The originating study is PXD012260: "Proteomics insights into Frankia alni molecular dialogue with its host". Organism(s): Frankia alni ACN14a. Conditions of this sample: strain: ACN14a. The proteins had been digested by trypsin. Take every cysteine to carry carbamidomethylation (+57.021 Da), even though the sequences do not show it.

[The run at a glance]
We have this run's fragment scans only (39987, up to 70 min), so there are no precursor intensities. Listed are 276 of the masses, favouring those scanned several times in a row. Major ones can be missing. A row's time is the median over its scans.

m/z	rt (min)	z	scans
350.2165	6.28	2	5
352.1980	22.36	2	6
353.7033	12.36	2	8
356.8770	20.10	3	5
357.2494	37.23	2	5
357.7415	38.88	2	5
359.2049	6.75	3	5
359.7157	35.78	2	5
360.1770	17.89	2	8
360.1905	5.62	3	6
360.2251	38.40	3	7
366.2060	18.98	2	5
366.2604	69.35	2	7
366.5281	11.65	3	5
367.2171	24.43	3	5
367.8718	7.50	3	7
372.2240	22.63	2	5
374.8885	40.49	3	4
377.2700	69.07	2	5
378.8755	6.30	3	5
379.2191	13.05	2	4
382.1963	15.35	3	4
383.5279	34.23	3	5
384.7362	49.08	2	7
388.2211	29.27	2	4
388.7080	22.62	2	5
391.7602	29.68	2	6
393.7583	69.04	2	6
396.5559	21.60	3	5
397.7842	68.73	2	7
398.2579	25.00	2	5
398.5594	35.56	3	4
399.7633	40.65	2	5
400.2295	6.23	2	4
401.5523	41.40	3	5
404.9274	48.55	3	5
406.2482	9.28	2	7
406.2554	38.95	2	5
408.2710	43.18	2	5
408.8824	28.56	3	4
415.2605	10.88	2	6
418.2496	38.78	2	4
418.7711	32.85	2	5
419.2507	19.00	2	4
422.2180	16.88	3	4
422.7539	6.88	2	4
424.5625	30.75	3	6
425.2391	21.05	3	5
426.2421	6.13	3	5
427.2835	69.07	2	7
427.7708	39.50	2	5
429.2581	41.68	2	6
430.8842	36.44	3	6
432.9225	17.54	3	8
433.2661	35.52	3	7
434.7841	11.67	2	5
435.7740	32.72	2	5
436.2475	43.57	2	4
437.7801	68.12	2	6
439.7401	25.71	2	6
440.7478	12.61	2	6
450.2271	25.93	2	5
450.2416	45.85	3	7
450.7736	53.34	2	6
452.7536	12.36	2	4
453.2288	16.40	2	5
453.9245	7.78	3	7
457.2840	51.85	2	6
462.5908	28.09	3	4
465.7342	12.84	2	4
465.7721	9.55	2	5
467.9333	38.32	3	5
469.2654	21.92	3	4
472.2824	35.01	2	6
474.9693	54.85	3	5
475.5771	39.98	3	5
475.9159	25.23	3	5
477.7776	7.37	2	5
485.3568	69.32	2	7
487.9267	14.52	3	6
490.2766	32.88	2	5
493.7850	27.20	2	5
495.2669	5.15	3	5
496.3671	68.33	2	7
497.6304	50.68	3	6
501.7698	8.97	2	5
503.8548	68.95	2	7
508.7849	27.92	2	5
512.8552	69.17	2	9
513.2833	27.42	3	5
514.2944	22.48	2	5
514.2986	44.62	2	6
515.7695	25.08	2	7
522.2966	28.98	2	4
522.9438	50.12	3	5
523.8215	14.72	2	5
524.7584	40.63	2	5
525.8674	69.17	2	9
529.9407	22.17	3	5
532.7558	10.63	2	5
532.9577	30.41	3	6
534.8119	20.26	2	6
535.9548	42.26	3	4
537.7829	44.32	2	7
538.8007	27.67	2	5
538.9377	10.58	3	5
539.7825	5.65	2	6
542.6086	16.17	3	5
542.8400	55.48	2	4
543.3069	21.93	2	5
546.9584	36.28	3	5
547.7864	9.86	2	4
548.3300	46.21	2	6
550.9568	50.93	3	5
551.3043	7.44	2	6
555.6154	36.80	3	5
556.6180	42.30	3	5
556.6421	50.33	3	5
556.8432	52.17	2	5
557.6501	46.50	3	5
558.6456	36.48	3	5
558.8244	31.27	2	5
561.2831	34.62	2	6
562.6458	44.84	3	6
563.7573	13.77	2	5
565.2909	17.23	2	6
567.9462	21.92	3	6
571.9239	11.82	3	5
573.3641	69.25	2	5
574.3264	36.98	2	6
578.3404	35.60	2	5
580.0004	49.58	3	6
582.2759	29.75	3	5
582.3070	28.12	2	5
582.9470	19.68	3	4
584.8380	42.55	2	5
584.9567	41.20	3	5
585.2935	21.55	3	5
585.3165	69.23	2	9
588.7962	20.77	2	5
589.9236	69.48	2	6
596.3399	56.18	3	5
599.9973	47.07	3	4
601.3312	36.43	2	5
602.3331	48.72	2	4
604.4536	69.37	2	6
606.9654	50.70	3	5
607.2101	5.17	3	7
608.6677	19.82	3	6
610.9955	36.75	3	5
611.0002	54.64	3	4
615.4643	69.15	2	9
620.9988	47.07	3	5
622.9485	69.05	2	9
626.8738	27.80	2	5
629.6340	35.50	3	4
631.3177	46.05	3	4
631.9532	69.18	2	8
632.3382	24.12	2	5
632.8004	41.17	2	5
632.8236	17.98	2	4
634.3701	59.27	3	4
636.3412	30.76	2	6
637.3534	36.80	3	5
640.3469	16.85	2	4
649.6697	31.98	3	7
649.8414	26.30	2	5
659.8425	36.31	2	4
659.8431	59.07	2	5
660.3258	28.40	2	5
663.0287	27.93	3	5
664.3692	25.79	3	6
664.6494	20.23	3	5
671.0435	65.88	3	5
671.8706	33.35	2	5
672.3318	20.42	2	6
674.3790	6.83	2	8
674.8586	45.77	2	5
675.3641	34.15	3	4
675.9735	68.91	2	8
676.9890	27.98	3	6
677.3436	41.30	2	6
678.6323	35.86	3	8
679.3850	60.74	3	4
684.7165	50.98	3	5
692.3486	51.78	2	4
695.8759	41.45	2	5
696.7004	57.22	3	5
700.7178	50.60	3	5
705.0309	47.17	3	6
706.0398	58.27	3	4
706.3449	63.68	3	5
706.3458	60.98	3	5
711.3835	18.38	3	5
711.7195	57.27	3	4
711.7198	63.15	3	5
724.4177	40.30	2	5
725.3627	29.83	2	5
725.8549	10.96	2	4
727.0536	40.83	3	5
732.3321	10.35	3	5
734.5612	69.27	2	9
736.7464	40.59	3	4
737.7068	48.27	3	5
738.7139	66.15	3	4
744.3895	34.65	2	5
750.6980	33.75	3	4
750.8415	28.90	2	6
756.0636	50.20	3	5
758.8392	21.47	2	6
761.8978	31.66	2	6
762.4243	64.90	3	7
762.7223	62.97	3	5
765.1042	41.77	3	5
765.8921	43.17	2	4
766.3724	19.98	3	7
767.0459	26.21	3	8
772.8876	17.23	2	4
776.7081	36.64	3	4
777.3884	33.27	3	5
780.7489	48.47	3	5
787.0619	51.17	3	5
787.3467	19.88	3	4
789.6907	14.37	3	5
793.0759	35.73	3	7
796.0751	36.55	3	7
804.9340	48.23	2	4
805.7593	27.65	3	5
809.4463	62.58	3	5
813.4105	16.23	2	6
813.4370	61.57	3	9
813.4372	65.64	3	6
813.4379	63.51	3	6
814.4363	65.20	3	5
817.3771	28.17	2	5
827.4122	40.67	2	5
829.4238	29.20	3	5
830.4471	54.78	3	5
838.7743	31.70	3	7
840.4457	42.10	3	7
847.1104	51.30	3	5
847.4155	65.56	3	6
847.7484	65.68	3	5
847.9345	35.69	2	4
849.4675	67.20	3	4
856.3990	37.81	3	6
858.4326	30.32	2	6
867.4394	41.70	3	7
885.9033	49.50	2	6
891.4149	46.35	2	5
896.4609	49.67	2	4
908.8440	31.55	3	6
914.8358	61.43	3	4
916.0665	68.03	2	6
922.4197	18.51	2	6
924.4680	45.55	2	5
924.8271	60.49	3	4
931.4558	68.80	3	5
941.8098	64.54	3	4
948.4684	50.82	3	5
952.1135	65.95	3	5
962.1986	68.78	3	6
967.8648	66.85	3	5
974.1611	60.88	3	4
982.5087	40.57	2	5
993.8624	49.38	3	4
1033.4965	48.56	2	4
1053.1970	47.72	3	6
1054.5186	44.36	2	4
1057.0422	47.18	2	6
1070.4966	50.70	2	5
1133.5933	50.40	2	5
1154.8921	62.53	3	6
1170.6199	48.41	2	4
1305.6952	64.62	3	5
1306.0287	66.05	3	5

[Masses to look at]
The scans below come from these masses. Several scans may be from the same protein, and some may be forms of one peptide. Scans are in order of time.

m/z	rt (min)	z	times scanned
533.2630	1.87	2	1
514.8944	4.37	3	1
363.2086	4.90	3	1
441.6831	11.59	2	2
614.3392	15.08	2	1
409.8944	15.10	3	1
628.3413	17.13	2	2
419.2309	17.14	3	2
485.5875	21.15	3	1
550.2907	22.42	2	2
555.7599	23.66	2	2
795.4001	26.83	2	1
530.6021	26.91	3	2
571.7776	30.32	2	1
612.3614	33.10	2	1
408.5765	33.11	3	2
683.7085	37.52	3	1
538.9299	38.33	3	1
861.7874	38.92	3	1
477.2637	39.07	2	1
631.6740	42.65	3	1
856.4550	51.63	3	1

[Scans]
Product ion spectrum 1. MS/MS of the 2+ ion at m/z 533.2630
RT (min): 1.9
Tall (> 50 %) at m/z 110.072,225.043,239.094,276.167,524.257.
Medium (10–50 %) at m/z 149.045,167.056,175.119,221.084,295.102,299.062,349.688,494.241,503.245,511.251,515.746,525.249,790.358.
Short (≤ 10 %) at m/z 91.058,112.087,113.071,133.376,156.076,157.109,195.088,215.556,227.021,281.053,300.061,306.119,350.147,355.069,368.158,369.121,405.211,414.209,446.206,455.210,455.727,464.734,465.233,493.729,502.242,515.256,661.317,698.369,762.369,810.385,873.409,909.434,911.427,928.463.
Proposed peptides:
1. HTEHRETR	near certain
Source protein: Large ribosomal subunit protein bL33 (rpmG, Q0RRU1)
Fragment ions: 110.07 = immonium H; 112.09 = immonium R-NH3; 157.11 = y1-H2O; 175.12 = y1; 276.17 = y2; 349.69 = y5²⁺; 350.15 = b3-H2O; 368.16 = b3; 405.21 = y3; 414.21 = y6²⁺; 446.21 = b7²⁺; 455.73 = y7-H2O²⁺; 464.73 = y7²⁺; 465.23 = y7²⁺ isotope; 524.26 = prec-H2O²⁺; 661.32 = b5; 698.37 = y5; 762.37 = a6; 790.36 = b6; 810.39 = y6-NH3; 911.43 = y7-NH3; 928.46 = y7

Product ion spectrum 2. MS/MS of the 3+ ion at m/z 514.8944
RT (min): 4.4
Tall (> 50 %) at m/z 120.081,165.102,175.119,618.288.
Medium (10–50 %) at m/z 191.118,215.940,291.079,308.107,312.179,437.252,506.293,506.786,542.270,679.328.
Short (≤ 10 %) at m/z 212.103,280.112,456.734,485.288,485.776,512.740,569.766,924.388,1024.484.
Proposed peptides:
1. FCPNCGKHTEHR	near certain
Source protein: Large ribosomal subunit protein bL33 (rpmG, Q0RRU1)
Fragment ions: 120.08 = immonium F; 175.12 = y1; 212.10 = int PN; 280.11 = a2; 308.11 = b2; 312.18 = y2; 512.74 = y8²⁺; 542.27 = y4; 569.77 = y9²⁺; 618.29 = y10²⁺; 679.33 = y5; 1024.48 = y8

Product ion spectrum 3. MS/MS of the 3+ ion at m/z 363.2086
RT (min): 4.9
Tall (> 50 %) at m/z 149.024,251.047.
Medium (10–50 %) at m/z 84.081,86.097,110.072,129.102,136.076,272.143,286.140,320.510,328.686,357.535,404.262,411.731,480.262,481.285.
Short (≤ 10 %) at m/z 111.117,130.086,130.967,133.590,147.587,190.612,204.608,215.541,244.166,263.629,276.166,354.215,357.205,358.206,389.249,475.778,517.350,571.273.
Proposed peptides:
1. HRNYITRK	near certain
Source protein: Large ribosomal subunit protein bL33 (rpmG, Q0RRU1)
Fragment ions: 84.08 = immonium K-NH3; 86.10 = immonium L/I; 110.07 = immonium H; 129.10 = y1-H2O; 130.09 = y1-NH3; 136.08 = immonium Y; 147.59 = b2²⁺; 204.61 = b3²⁺; 286.14 = b4²⁺; 357.21 = prec-H2O³⁺; 357.54 = prec-NH3³⁺; 404.26 = y3; 475.78 = y7²⁺; 517.35 = y4; 571.27 = b4

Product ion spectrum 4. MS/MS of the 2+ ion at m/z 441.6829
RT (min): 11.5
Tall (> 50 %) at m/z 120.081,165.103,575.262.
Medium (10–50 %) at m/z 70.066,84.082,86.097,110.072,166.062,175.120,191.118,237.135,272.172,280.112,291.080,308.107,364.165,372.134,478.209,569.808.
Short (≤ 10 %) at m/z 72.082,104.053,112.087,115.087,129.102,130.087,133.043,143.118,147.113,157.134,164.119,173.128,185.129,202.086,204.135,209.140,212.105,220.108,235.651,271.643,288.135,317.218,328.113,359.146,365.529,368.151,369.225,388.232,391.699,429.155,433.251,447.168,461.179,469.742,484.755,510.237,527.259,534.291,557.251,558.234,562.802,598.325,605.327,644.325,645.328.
Relative to scan 2, this peptide measures about 660.31 Da lighter. The peaks in common include scan 2's b2. Moved by the same mass, divided by the ion's charge: that scan's y8 to 364.17 (y3 here), y10²⁺ to 288.14 (y5²⁺ here).
Proposed peptides:
1. FCPNCGK	near certain
Source protein: Large ribosomal subunit protein bL33 (rpmG, Q0RRU1)
Fragment ions: 70.07 = immonium P; 84.08 = immonium K-NH3; 120.08 = immonium F; 129.10 = y1-H2O; 130.09 = y1-NH3; 133.04 = immonium C(cam); 147.11 = y1; 204.14 = y2; 280.11 = a2; 288.14 = y5²⁺; 308.11 = b2; 364.17 = y3; 368.15 = y6²⁺; 372.13 = int CPN; 429.16 = int PNCG; 461.18 = y4-NH3; 478.21 = y4; 558.23 = y5-NH3; 575.26 = y5

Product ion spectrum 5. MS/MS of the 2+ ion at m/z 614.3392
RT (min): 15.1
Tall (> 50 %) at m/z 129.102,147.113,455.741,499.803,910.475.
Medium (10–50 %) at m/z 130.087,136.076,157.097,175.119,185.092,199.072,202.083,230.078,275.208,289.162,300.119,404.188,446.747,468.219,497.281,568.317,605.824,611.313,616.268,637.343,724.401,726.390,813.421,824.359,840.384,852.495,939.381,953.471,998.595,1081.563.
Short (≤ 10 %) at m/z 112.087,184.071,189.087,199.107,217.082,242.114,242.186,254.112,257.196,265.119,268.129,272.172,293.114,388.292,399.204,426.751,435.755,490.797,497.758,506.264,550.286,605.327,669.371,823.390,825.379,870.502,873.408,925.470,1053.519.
Proposed peptides:
1. NDPDRLELKK	very likely
Source protein: Large ribosomal subunit protein bL33 (rpmG, Q0RRU1)
Fragment ions: 112.09 = immonium R-NH3; 129.10 = y1-H2O; 130.09 = y1-NH3; 147.11 = y1; 202.08 = a2; 230.08 = b2; 257.20 = y2-H2O; 275.21 = y2; 388.29 = y3; 490.80 = y8-H2O²⁺; 499.80 = y8²⁺; 605.33 = prec-H2O²⁺; 605.82 = prec-NH3²⁺; 611.31 = int PDRLE; 724.40 = int PDRLEL; 840.38 = b7; 925.47 = a8; 953.47 = b8; 998.60 = y8; 1081.56 = b9
Likely co-fragmented peptide: DTTPSGTAPQPR (2+), giving 175.12 = y1; 217.08 = b2; 272.17 = y2; 497.28 = y4; 568.32 = y5; 669.37 = y6; 726.39 = y7; 813.42 = y8; 910.48 = y9

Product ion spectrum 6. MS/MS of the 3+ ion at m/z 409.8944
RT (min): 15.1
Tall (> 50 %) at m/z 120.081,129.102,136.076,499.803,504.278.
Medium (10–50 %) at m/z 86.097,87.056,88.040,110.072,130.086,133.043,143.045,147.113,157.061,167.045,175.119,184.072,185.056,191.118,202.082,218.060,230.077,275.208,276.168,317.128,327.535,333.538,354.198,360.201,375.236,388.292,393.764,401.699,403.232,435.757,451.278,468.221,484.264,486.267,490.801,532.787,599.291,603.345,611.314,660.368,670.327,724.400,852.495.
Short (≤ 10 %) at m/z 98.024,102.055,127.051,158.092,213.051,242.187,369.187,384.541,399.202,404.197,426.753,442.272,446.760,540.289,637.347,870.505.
Same neutral mass as scan 5, at another charge and at about the same time. Recurring here: that scan's b2, y1, y2, y3 and y8²⁺.
Proposed peptides:
1. NDPDRLELKK	near certain
Source protein: Large ribosomal subunit protein bL33 (rpmG, Q0RRU1)
Fragment ions: 86.10 = immonium L/I; 87.06 = a1; 88.04 = immonium D; 102.06 = immonium E; 129.10 = y1-H2O; 130.09 = y1-NH3; 147.11 = y1; 202.08 = a2; 213.05 = b2-NH3; 230.08 = b2; 275.21 = y2; 333.54 = y8³⁺; 369.19 = int PDR; 388.29 = y3; 393.76 = y6²⁺; 442.27 = y7-H2O²⁺; 451.28 = y7²⁺; 490.80 = y8-H2O²⁺; 499.80 = y8²⁺; 611.31 = int PDRLE; 724.40 = int PDRLEL

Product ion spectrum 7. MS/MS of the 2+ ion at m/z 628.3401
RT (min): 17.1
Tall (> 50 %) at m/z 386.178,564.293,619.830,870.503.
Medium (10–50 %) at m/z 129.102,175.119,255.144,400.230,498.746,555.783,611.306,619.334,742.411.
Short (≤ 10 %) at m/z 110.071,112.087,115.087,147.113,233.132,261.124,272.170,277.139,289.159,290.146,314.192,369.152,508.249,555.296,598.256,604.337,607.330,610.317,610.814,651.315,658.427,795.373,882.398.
Proposed peptides:
1. RNDPDRLELK	very likely
Source protein: Large ribosomal subunit protein bL33 (rpmG, Q0RRU1)
Fragment ions: 112.09 = immonium R-NH3; 129.10 = y1-H2O; 147.11 = y1; 369.15 = b3-NH3; 386.18 = b3; 498.75 = b8²⁺; 598.26 = b5; 619.33 = prec-H2O²⁺; 619.83 = prec-NH3²⁺; 658.43 = y5; 870.50 = y7

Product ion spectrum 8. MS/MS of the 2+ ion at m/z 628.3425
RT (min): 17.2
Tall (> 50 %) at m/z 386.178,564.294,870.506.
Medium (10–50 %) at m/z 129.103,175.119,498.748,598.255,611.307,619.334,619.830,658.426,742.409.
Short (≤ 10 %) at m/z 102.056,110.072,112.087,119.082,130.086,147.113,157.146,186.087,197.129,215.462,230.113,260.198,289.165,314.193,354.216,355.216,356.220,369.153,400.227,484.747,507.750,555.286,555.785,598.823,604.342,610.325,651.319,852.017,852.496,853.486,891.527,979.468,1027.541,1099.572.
The same precursor as scan 7 and at about the same time. The peaks in common include scan 7's b3, b5, b8²⁺, y1, y5 and y7.
Proposed peptides:
1. RNDPDRLELK	near certain
Source protein: Large ribosomal subunit protein bL33 (rpmG, Q0RRU1)
Fragment ions: 102.06 = immonium E; 112.09 = immonium R-NH3; 129.10 = y1-H2O; 130.09 = y1-NH3; 147.11 = y1; 260.20 = y2; 356.22 = int LEL; 369.15 = b3-NH3; 386.18 = b3; 498.75 = b8²⁺; 555.29 = b9²⁺; 598.26 = b5; 619.33 = prec-H2O²⁺; 619.83 = prec-NH3²⁺; 658.43 = y5; 852.50 = y7-H2O; 853.49 = y7-NH3; 870.51 = y7; 979.47 = b8-NH3; 1099.57 = y9

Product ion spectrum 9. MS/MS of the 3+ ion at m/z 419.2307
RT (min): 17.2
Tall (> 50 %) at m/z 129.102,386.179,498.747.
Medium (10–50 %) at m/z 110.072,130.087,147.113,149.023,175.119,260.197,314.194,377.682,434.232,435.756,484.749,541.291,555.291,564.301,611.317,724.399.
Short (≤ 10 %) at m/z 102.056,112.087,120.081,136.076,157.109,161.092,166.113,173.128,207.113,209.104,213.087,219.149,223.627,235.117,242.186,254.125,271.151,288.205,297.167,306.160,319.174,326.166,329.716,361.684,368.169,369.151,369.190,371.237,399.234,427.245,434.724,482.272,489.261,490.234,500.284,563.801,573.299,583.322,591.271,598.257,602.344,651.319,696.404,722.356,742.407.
The same neutral mass as scan 8, at another charge and at about the same time. The peaks in common include that scan's b3, b5, b8²⁺, b9²⁺, y1 and y2.
Proposed peptides:
1. RNDPDRLELK	near certain
Source protein: Large ribosomal subunit protein bL33 (rpmG, Q0RRU1)
Fragment ions: 102.06 = immonium E; 112.09 = immonium R-NH3; 129.10 = y1-H2O; 130.09 = y1-NH3; 147.11 = y1; 213.09 = int DP; 242.19 = y2-H2O; 254.13 = b2-NH3; 260.20 = y2; 271.15 = b2; 329.72 = y5²⁺; 368.17 = b3-H2O; 369.15 = b3-NH3; 369.19 = int PDR; 377.68 = b6²⁺; 386.18 = b3; 399.23 = int RLE; 427.25 = y7-NH3²⁺; 434.23 = b7²⁺; 435.76 = y7²⁺; 482.27 = int PDRL; 484.75 = y8-NH3²⁺; 490.23 = b8-NH3²⁺; 498.75 = b8²⁺; 541.29 = y9-H2O²⁺; 555.29 = b9²⁺; 598.26 = b5; 611.32 = int PDRLE; 724.40 = int PDRLEL

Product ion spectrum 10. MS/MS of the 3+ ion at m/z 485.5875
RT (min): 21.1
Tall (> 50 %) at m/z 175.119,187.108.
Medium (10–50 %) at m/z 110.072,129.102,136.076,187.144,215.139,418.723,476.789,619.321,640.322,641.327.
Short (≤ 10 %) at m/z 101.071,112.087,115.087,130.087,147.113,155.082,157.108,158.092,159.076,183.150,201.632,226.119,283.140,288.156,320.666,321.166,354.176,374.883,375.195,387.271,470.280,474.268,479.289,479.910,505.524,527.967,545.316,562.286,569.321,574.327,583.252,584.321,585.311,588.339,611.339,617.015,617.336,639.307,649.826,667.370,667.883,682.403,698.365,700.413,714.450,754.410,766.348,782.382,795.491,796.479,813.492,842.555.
Proposed peptides:
1. RLYADYAAEARR	very likely
Source protein: Multifunctional fusion protein (glyQS, Q0RP65)
Fragment ions: 112.09 = immonium R-NH3; 136.08 = immonium Y; 157.11 = y1-H2O; 158.09 = y1-NH3; 175.12 = y1; 201.63 = y3²⁺; 418.72 = y7²⁺; 479.91 = prec-NH3³⁺; 584.32 = y5-H2O; 585.31 = y5-NH3; 619.32 = b5; 649.83 = y11²⁺; 782.38 = b6
Likely co-fragmented peptide: GPQADNVTPA (2+), giving 155.08 = b2; 187.11 = y2; 283.14 = b3; 288.16 = y3; 354.18 = b4; 583.25 = b6

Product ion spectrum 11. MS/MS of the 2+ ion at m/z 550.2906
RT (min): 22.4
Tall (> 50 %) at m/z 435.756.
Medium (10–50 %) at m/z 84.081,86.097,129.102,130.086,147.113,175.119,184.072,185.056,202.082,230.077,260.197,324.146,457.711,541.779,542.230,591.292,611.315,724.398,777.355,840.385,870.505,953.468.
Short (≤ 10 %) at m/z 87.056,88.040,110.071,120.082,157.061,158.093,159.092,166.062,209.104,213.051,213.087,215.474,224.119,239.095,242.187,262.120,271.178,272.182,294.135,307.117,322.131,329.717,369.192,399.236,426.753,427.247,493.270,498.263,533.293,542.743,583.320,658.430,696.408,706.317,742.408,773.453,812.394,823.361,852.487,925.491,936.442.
Compared with scan 6, this peptide measures about 128.09 Da lighter. Shared peaks include that scan's b2 and y1. Shifted by that mass, divided by the ion's charge: scan 6's y3 to 260.20 (y2 here), y6²⁺ to 329.72 (y5²⁺ here), y8²⁺ to 435.76 (y7²⁺ here).
Proposed peptides:
1. NDPDRLELK	near certain
Source protein: Large ribosomal subunit protein bL33 (rpmG, Q0RRU1)
Fragment ions: 84.08 = immonium K-NH3; 86.10 = immonium L/I; 87.06 = a1; 88.04 = immonium D; 129.10 = y1-H2O; 130.09 = y1-NH3; 147.11 = y1; 202.08 = a2; 213.05 = b2-NH3; 213.09 = int DP; 230.08 = b2; 242.19 = y2-H2O; 260.20 = y2; 329.72 = y5²⁺; 399.24 = int RLE; 426.75 = y7-H2O²⁺; 427.25 = y7-NH3²⁺; 435.76 = y7²⁺; 493.27 = y8²⁺; 541.78 = prec-NH3²⁺; 611.32 = int PDRLE; 658.43 = y5; 724.40 = int PDRLEL; 773.45 = y6; 812.39 = a7; 823.36 = b7-NH3; 840.39 = b7; 852.49 = y7-H2O; 870.51 = y7; 936.44 = b8-NH3; 953.47 = b8

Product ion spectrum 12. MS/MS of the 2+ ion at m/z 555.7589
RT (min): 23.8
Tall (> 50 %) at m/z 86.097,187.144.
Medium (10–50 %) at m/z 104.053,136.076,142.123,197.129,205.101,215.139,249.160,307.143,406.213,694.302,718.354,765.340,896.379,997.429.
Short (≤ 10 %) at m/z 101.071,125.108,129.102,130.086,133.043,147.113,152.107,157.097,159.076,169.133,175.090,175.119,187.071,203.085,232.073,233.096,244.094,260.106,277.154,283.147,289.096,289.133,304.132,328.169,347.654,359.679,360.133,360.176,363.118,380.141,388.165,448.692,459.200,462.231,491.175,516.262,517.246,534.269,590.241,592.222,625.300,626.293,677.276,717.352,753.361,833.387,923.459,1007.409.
Proposed peptides:
1. ITMACQVCK	near certain
Source protein: Large ribosomal subunit protein bL33 (rpmG, Q0RRU1)
Fragment ions: 86.10 = immonium L/I; 101.07 = immonium Q; 104.05 = immonium M; 129.10 = y1-H2O; 130.09 = y1-NH3; 133.04 = immonium C(cam); 147.11 = y1; 175.09 = int MA-CO; 187.14 = a2; 197.13 = b2-H2O; 203.09 = int MA; 205.10 = int TM-CO; 215.14 = b2; 232.07 = int AC; 233.10 = int TM; 260.11 = int VC; 289.10 = int CQ; 289.13 = y2-H2O; 304.13 = int TMA; 307.14 = y2; 328.17 = b3-H2O; 347.65 = y5²⁺; 360.13 = int ACQ; 363.12 = int MAC; 388.17 = int CQV; 406.21 = y3; 448.69 = y7²⁺; 459.20 = int ACQV; 491.18 = int MACQ; 516.26 = y4-H2O; 517.25 = y4-NH3; 534.27 = y4; 677.28 = y5-NH3; 694.30 = y5; 765.34 = y6; 896.38 = y7; 997.43 = y8

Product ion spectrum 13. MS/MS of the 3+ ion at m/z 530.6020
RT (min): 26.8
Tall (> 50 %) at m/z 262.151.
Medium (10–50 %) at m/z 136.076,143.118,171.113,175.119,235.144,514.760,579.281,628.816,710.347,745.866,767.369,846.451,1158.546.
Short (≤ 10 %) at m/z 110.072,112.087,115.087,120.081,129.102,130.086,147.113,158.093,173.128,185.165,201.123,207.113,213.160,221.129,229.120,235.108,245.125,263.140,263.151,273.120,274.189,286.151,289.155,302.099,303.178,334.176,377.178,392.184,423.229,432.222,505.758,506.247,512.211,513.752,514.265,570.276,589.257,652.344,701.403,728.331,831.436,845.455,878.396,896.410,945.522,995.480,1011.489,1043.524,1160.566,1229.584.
Proposed peptides:
1. VAYVEPSVRPDDSR	near certain
Source protein: Multifunctional fusion protein (glyQS, Q0RP65)
Fragment ions: 112.09 = immonium R-NH3; 136.08 = immonium Y; 143.12 = a2; 158.09 = y1-NH3; 171.11 = b2; 175.12 = y1; 201.12 = int VE-CO; 207.11 = int AY-CO; 229.12 = int VE; 235.11 = int AY; 235.14 = int YV-CO; 245.13 = y2-NH3; 262.15 = y2; 263.14 = int YV; 334.18 = b3; 377.18 = y3; 392.18 = int YVE; 505.76 = y9-H2O²⁺; 506.25 = y9-NH3²⁺; 514.76 = y9²⁺; 570.28 = y10-H2O²⁺; 579.28 = y10²⁺; 589.26 = y5; 628.82 = y11²⁺; 652.34 = int PSVRPD; 710.35 = y12²⁺; 728.33 = y6-NH3; 745.87 = y13²⁺; 1011.49 = y9-NH3

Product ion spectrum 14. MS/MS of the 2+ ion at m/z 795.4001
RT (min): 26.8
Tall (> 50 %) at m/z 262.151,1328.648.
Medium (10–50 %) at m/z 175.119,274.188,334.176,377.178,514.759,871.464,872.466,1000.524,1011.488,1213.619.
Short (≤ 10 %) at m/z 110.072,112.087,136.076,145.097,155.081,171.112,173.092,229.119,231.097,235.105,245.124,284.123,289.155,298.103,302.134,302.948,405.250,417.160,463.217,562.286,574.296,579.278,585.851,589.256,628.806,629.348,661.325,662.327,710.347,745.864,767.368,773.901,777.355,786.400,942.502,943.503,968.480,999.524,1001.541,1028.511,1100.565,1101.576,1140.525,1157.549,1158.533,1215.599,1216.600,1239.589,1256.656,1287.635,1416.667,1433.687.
Same neutral mass as scan 13, in a different charge state and at about the same time. Recurring here: that scan's y1, y2, y3, y5, y9²⁺, y10²⁺, y12²⁺ and y13²⁺.
Proposed peptides:
1. VAYVEPSVRPDDSR	near certain
Source protein: Multifunctional fusion protein (glyQS, Q0RP65)
Fragment ions: 112.09 = immonium R-NH3; 136.08 = immonium Y; 171.11 = b2; 175.12 = y1; 229.12 = int VE; 235.11 = int AY; 245.12 = y2-NH3; 262.15 = y2; 334.18 = b3; 377.18 = y3; 463.22 = int AYVE; 514.76 = y9²⁺; 562.29 = b5; 579.28 = y10²⁺; 589.26 = y5; 710.35 = y12²⁺; 745.86 = y13²⁺; 786.40 = prec-H2O²⁺; 1001.54 = b9; 1011.49 = y9-NH3; 1028.51 = y9; 1140.53 = y10-NH3; 1157.55 = y10; 1213.62 = b11; 1239.59 = y11-NH3; 1328.65 = b12
Likely co-fragmented peptide: ATEADTGAPLSGQDVR (2+), giving 173.09 = b2; 274.19 = y2; 302.13 = b3; 574.30 = y5; 661.33 = y6; 871.46 = y8; 942.50 = y9; 999.52 = y10; 1100.57 = y11; 1215.60 = y12

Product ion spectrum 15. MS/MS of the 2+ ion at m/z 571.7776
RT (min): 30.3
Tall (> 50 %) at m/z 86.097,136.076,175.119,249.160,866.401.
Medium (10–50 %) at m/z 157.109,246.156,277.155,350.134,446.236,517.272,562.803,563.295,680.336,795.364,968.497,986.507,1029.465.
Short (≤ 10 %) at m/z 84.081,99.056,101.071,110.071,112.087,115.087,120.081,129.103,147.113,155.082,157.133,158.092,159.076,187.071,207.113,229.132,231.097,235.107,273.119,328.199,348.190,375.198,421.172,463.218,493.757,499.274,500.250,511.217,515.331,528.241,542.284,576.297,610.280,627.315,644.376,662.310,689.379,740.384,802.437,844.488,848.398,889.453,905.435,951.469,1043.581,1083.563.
Proposed peptides:
1. LYADYAAEAR	near certain
Source protein: Multifunctional fusion protein (glyQS, Q0RP65)
Fragment ions: 86.10 = immonium L/I; 112.09 = immonium R-NH3; 136.08 = immonium Y; 157.11 = y1-H2O; 158.09 = y1-NH3; 159.08 = int AD-CO; 175.12 = y1; 187.07 = int AD; 207.11 = int YA-CO; 229.13 = y2-NH3; 235.11 = int YA; 246.16 = y2; 249.16 = a2; 277.16 = b2; 348.19 = b3; 350.13 = int YAD; 375.20 = y3; 421.17 = int ADYA; 446.24 = y4; 463.22 = b4; 500.25 = y5-NH3; 517.27 = y5; 680.34 = y6; 795.36 = y7; 866.40 = y8; 1029.47 = y9

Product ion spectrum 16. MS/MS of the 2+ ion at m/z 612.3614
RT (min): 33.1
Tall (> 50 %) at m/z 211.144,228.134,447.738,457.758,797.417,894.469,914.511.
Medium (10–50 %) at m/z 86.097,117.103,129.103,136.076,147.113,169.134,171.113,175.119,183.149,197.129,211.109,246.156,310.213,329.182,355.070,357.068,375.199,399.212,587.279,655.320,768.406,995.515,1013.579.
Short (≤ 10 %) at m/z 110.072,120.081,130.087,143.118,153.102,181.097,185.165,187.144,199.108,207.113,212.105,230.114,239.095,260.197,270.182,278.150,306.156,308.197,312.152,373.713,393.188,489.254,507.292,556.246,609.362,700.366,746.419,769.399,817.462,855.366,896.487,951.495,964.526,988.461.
Proposed peptides:
1. LPVPAHSYVLK	near certain
Source protein: Multifunctional fusion protein (glyQS, Q0RP65)
Fragment ions: 86.10 = immonium L/I; 110.07 = immonium H; 129.10 = y1-H2O; 130.09 = y1-NH3; 136.08 = immonium Y; 147.11 = y1; 183.15 = a2; 211.14 = b2; 260.20 = y2; 306.16 = int PAH; 310.21 = b3; 373.71 = y6²⁺; 393.19 = int PAHS; 457.76 = y8²⁺; 507.29 = y9²⁺; 609.36 = y5; 655.32 = int PAHSYV; 746.42 = y6; 817.46 = y7; 914.51 = y8; 964.53 = b9; 1013.58 = y9

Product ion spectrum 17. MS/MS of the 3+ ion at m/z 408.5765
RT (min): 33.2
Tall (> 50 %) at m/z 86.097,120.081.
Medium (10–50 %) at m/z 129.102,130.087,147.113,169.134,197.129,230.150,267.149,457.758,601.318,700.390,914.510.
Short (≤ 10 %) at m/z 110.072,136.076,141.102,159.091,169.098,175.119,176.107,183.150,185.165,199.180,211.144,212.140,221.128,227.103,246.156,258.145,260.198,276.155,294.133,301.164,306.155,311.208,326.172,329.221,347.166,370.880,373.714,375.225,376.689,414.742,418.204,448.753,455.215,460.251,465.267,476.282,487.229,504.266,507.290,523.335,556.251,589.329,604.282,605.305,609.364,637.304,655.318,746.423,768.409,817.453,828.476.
Same neutral mass as scan 16, in a different charge state and at about the same time. Shared peaks include scan 16's y2, y5, y6, y6²⁺, y7, y8, y8²⁺ and y9²⁺.
Proposed peptides:
1. LPVPAHSYVLK	near certain
Source protein: Multifunctional fusion protein (glyQS, Q0RP65)
Fragment ions: 86.10 = immonium L/I; 110.07 = immonium H; 129.10 = y1-H2O; 130.09 = y1-NH3; 136.08 = immonium Y; 147.11 = y1; 183.15 = a2; 211.14 = b2; 260.20 = y2; 306.16 = int PAH; 370.88 = y10³⁺; 373.71 = y6²⁺; 448.75 = y8-H2O²⁺; 457.76 = y8²⁺; 487.23 = int HSYV; 507.29 = y9²⁺; 556.25 = int PAHSY; 609.36 = y5; 655.32 = int PAHSYV; 746.42 = y6; 817.45 = y7; 914.51 = y8
Likely co-fragmented peptide: FFTKVPEVEK (3+), giving 276.16 = y2; 375.23 = y3; 504.27 = y4; 601.32 = y5; 700.39 = y6

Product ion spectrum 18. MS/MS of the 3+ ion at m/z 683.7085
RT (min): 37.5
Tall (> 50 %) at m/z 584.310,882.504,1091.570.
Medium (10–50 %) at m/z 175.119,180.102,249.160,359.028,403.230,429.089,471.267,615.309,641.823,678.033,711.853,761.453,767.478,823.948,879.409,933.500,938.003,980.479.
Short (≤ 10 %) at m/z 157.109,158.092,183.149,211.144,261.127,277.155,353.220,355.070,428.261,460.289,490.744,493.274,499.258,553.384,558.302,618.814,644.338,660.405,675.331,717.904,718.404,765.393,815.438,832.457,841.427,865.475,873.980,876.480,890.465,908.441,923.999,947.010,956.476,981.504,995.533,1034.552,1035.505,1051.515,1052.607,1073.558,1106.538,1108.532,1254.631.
Proposed peptides:
1. RIVAIVDDVAPREPDVER	near certain
Source protein: Multifunctional fusion protein (glyQS, Q0RP65)
Fragment ions: 157.11 = y1-H2O; 158.09 = y1-NH3; 175.12 = y1; 403.23 = y3; 490.74 = y8-NH3²⁺; 499.26 = y8²⁺; 553.38 = b5; 584.31 = y10²⁺; 615.31 = y5; 641.82 = y11²⁺; 678.03 = prec-NH3³⁺; 717.90 = b13²⁺; 718.40 = b13²⁺ isotope; 767.48 = b7; 815.44 = b15-NH3²⁺; 823.95 = b15²⁺; 865.48 = b8-NH3; 882.50 = b8; 890.47 = y16²⁺; 938.00 = b17²⁺; 947.01 = y17²⁺; 980.48 = y8-NH3; 1051.52 = y9-NH3; 1052.61 = b10

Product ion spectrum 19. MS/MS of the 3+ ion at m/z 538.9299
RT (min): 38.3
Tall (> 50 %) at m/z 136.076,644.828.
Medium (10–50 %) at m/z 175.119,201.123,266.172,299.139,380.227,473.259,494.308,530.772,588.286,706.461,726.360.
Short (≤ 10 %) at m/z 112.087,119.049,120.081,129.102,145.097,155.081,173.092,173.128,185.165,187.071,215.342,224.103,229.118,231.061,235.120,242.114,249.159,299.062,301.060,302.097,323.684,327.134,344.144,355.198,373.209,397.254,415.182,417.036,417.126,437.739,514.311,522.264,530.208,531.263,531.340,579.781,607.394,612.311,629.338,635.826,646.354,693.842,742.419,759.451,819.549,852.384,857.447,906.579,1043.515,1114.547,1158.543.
Proposed peptides:
1. YYLDDADIDTVRR	near certain
Source protein: Multifunctional fusion protein (glyQS, Q0RP65)
Fragment ions: 112.09 = immonium R-NH3; 136.08 = immonium Y; 173.13 = int TV-CO; 175.12 = y1; 187.07 = int DA; 201.12 = int TV; 229.12 = int LD; 231.06 = int DD; 266.17 = y4²⁺; 299.14 = a2; 302.10 = int DDA; 323.68 = y5²⁺; 327.13 = b2; 344.14 = int LDD; 380.23 = y6²⁺; 415.18 = int LDDA; 417.13 = int DDAD; 437.74 = y7²⁺; 473.26 = y8²⁺; 514.31 = y4-NH3; 522.26 = y9-NH3²⁺; 530.77 = y9²⁺; 531.34 = y4; 588.29 = y10²⁺; 629.34 = y5-NH3; 635.83 = y11-H2O²⁺; 644.83 = y11²⁺; 726.36 = y12²⁺; 742.42 = y6-NH3; 759.45 = y6; 857.45 = y7-NH3; 1043.52 = y9-NH3; 1158.54 = y10-NH3
Likely co-fragmented peptide: ATSLVLPHLK (2+), giving 173.09 = b2; 373.21 = b4; 397.25 = y3; 494.31 = y4; 607.39 = y5; 706.46 = y6; 819.55 = y7; 906.58 = y8

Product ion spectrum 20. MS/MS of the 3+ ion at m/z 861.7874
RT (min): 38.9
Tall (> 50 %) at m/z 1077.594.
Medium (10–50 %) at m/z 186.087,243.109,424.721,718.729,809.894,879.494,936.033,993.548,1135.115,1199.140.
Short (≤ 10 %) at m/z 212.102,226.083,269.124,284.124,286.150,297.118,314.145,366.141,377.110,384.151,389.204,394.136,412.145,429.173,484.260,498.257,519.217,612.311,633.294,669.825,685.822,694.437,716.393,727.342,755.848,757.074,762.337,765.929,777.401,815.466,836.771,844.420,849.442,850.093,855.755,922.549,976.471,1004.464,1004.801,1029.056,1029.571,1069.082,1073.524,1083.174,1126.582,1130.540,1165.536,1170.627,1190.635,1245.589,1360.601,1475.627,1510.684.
Proposed peptides:
1. GQGADPADLQVVTHRDVEHVALVR selected as M+1	near certain
Source protein: Multifunctional fusion protein (glyQS, Q0RP65)
Fragment ions: 186.09 = b2; 226.08 = b3-NH3; 243.11 = b3; 284.12 = int ADP; 286.15 = a4; 297.12 = b4-NH3; 314.15 = b4; 412.15 = b5-NH3; 429.17 = b5; 694.44 = y6; 716.39 = y12²⁺; 765.93 = y13²⁺; 815.47 = y14²⁺; 879.49 = y15²⁺; 922.55 = y8; 936.03 = y16²⁺; 993.55 = y17²⁺; 1069.08 = y19-NH3²⁺; 1077.59 = y19²⁺; 1135.12 = y20²⁺; 1170.63 = y21²⁺; 1199.14 = y22²⁺

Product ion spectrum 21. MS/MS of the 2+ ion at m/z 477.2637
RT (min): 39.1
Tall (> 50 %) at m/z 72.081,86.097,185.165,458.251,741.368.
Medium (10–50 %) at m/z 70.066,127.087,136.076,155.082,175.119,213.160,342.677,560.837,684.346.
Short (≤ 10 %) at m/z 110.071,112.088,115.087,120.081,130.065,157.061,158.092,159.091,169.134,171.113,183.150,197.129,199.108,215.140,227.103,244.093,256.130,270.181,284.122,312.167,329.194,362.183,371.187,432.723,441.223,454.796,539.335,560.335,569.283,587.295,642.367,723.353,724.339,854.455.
Proposed peptides:
1. VLGPEPWR	near certain
Source protein: Multifunctional fusion protein (glyQS, Q0RP65)
Fragment ions: 70.07 = immonium P; 72.08 = immonium V; 86.10 = immonium L/I; 112.09 = immonium R-NH3; 127.09 = int GP-CO; 155.08 = int GP; 158.09 = y1-NH3; 159.09 = immonium W; 171.11 = int LG; 175.12 = y1; 185.17 = a2; 199.11 = int PE-CO; 213.16 = b2; 227.10 = int PE; 270.18 = b3; 284.12 = int GPE; 342.68 = y5²⁺; 362.18 = y6-H2O²⁺; 371.19 = y6²⁺; 441.22 = y3-NH3; 458.25 = y3; 569.28 = y4-H2O; 587.30 = y4; 684.35 = y5; 723.35 = y6-H2O; 724.34 = y6-NH3; 741.37 = y6; 854.46 = y7

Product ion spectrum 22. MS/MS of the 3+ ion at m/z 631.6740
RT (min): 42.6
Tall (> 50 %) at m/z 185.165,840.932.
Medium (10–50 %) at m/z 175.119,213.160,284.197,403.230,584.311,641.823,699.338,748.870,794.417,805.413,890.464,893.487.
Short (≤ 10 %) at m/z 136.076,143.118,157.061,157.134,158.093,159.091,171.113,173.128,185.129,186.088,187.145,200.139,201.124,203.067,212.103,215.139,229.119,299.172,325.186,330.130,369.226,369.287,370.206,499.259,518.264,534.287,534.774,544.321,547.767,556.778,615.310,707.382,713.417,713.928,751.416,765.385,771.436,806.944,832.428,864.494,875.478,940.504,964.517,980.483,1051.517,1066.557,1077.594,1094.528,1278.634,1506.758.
Compared with scan 18, the neutral mass is about 156.10 Da lighter. Shared peaks include scan 18's y1, y3, y5, y8²⁺, y10²⁺, y11²⁺ and y16²⁺.
Proposed peptides:
1. IVAIVDDVAPREPDVER	near certain
Source protein: Multifunctional fusion protein (glyQS, Q0RP65)
Fragment ions: 143.12 = int VA-CO; 157.13 = int AI-CO; 158.09 = y1-NH3; 171.11 = int VA; 175.12 = y1; 185.13 = int AI; 185.17 = a2; 201.12 = int VE-CO; 213.16 = b2; 229.12 = int VE; 284.20 = b3; 330.13 = int VDD; 403.23 = y3; 499.26 = y8²⁺; 534.77 = y9²⁺; 584.31 = y10²⁺; 615.31 = y5; 641.82 = y11²⁺; 699.34 = y12²⁺; 748.87 = y13²⁺; 805.41 = y14²⁺; 840.93 = y15²⁺; 890.46 = y16²⁺; 980.48 = y8-NH3; 1051.52 = y9-NH3

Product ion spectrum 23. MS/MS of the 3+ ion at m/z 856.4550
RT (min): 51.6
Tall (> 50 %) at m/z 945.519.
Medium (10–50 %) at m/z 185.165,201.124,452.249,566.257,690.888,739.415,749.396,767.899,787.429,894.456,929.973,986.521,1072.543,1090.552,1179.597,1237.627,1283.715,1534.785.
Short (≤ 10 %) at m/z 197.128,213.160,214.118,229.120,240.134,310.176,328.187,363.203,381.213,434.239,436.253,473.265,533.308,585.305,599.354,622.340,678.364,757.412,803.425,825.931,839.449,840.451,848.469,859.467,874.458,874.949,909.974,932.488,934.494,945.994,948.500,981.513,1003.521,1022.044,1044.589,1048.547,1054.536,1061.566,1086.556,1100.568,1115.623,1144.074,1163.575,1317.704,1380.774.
Proposed peptides:
1. EELGHPLGVASPPPAAVPVAMTTAVR	very likely
Source protein: Multifunctional fusion protein (glyQS, Q0RP65)
Fragment ions: 197.13 = int VP; 240.13 = int PAA; 363.20 = int PPPA; 434.24 = int PPPAA; 436.25 = int PPAAV; 473.27 = y9²⁺; 533.31 = int PPPAAV; 566.26 = b5; 585.31 = b12-H2O²⁺; 678.36 = y6; 690.89 = y14²⁺; 739.42 = y15²⁺; 749.40 = y7; 848.47 = y8; 859.47 = y18-NH3²⁺; 932.49 = b9; 945.52 = y9; 1003.52 = b10; 1044.59 = y10; 1061.57 = b22²⁺; 1072.54 = b11-H2O; 1090.55 = b11; 1115.62 = y11; 1283.72 = y13; 1380.77 = y14

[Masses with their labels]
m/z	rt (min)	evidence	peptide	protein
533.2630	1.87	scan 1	HTEHRETR	rpmG
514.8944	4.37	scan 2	FCPNCGKHTEHR	rpmG
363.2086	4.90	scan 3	HRNYITRK	rpmG
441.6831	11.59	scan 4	FCPNCGK	rpmG
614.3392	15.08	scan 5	NDPDRLELKK	rpmG
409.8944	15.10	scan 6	NDPDRLELKK	rpmG
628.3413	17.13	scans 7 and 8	RNDPDRLELK	rpmG
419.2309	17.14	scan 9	RNDPDRLELK	rpmG
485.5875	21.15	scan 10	RLYADYAAEARR	glyQS
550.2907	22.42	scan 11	NDPDRLELK	rpmG
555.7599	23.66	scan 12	ITMACQVCK	rpmG
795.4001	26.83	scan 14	VAYVEPSVRPDDSR	glyQS
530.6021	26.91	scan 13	VAYVEPSVRPDDSR	glyQS
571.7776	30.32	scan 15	LYADYAAEAR	glyQS
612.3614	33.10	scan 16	LPVPAHSYVLK	glyQS
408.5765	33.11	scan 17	LPVPAHSYVLK	glyQS
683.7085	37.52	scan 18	RIVAIVDDVAPREPDVER	glyQS
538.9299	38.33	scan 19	YYLDDADIDTVRR	glyQS
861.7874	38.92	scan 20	GQGADPADLQVVTHRDVEHVALVR selected as M+1	glyQS
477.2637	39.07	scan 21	VLGPEPWR	glyQS
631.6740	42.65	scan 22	IVAIVDDVAPREPDVER	glyQS
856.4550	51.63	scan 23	EELGHPLGVASPPPAAVPVAMTTAVR	glyQS

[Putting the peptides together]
- Scans 1, 2, 3, 4, 5, 6, 7, 8, 9, 11 and 12: 8 peptides of Large ribosomal subunit protein bL33 (rpmG, Q0RRU1). These scans cover residues 10-26 and 29-54 of its 54 residues.
- Scans 10, 13, 14, 15, 16, 17, 18, 19, 20, 21, 22 and 23: 10 peptides of Multifunctional fusion protein (glyQS, Q0RP65). These scans cover residues 43-64, 200-223, 229-239, 281-306, 358-375 and 402-425 of its 1069 residues.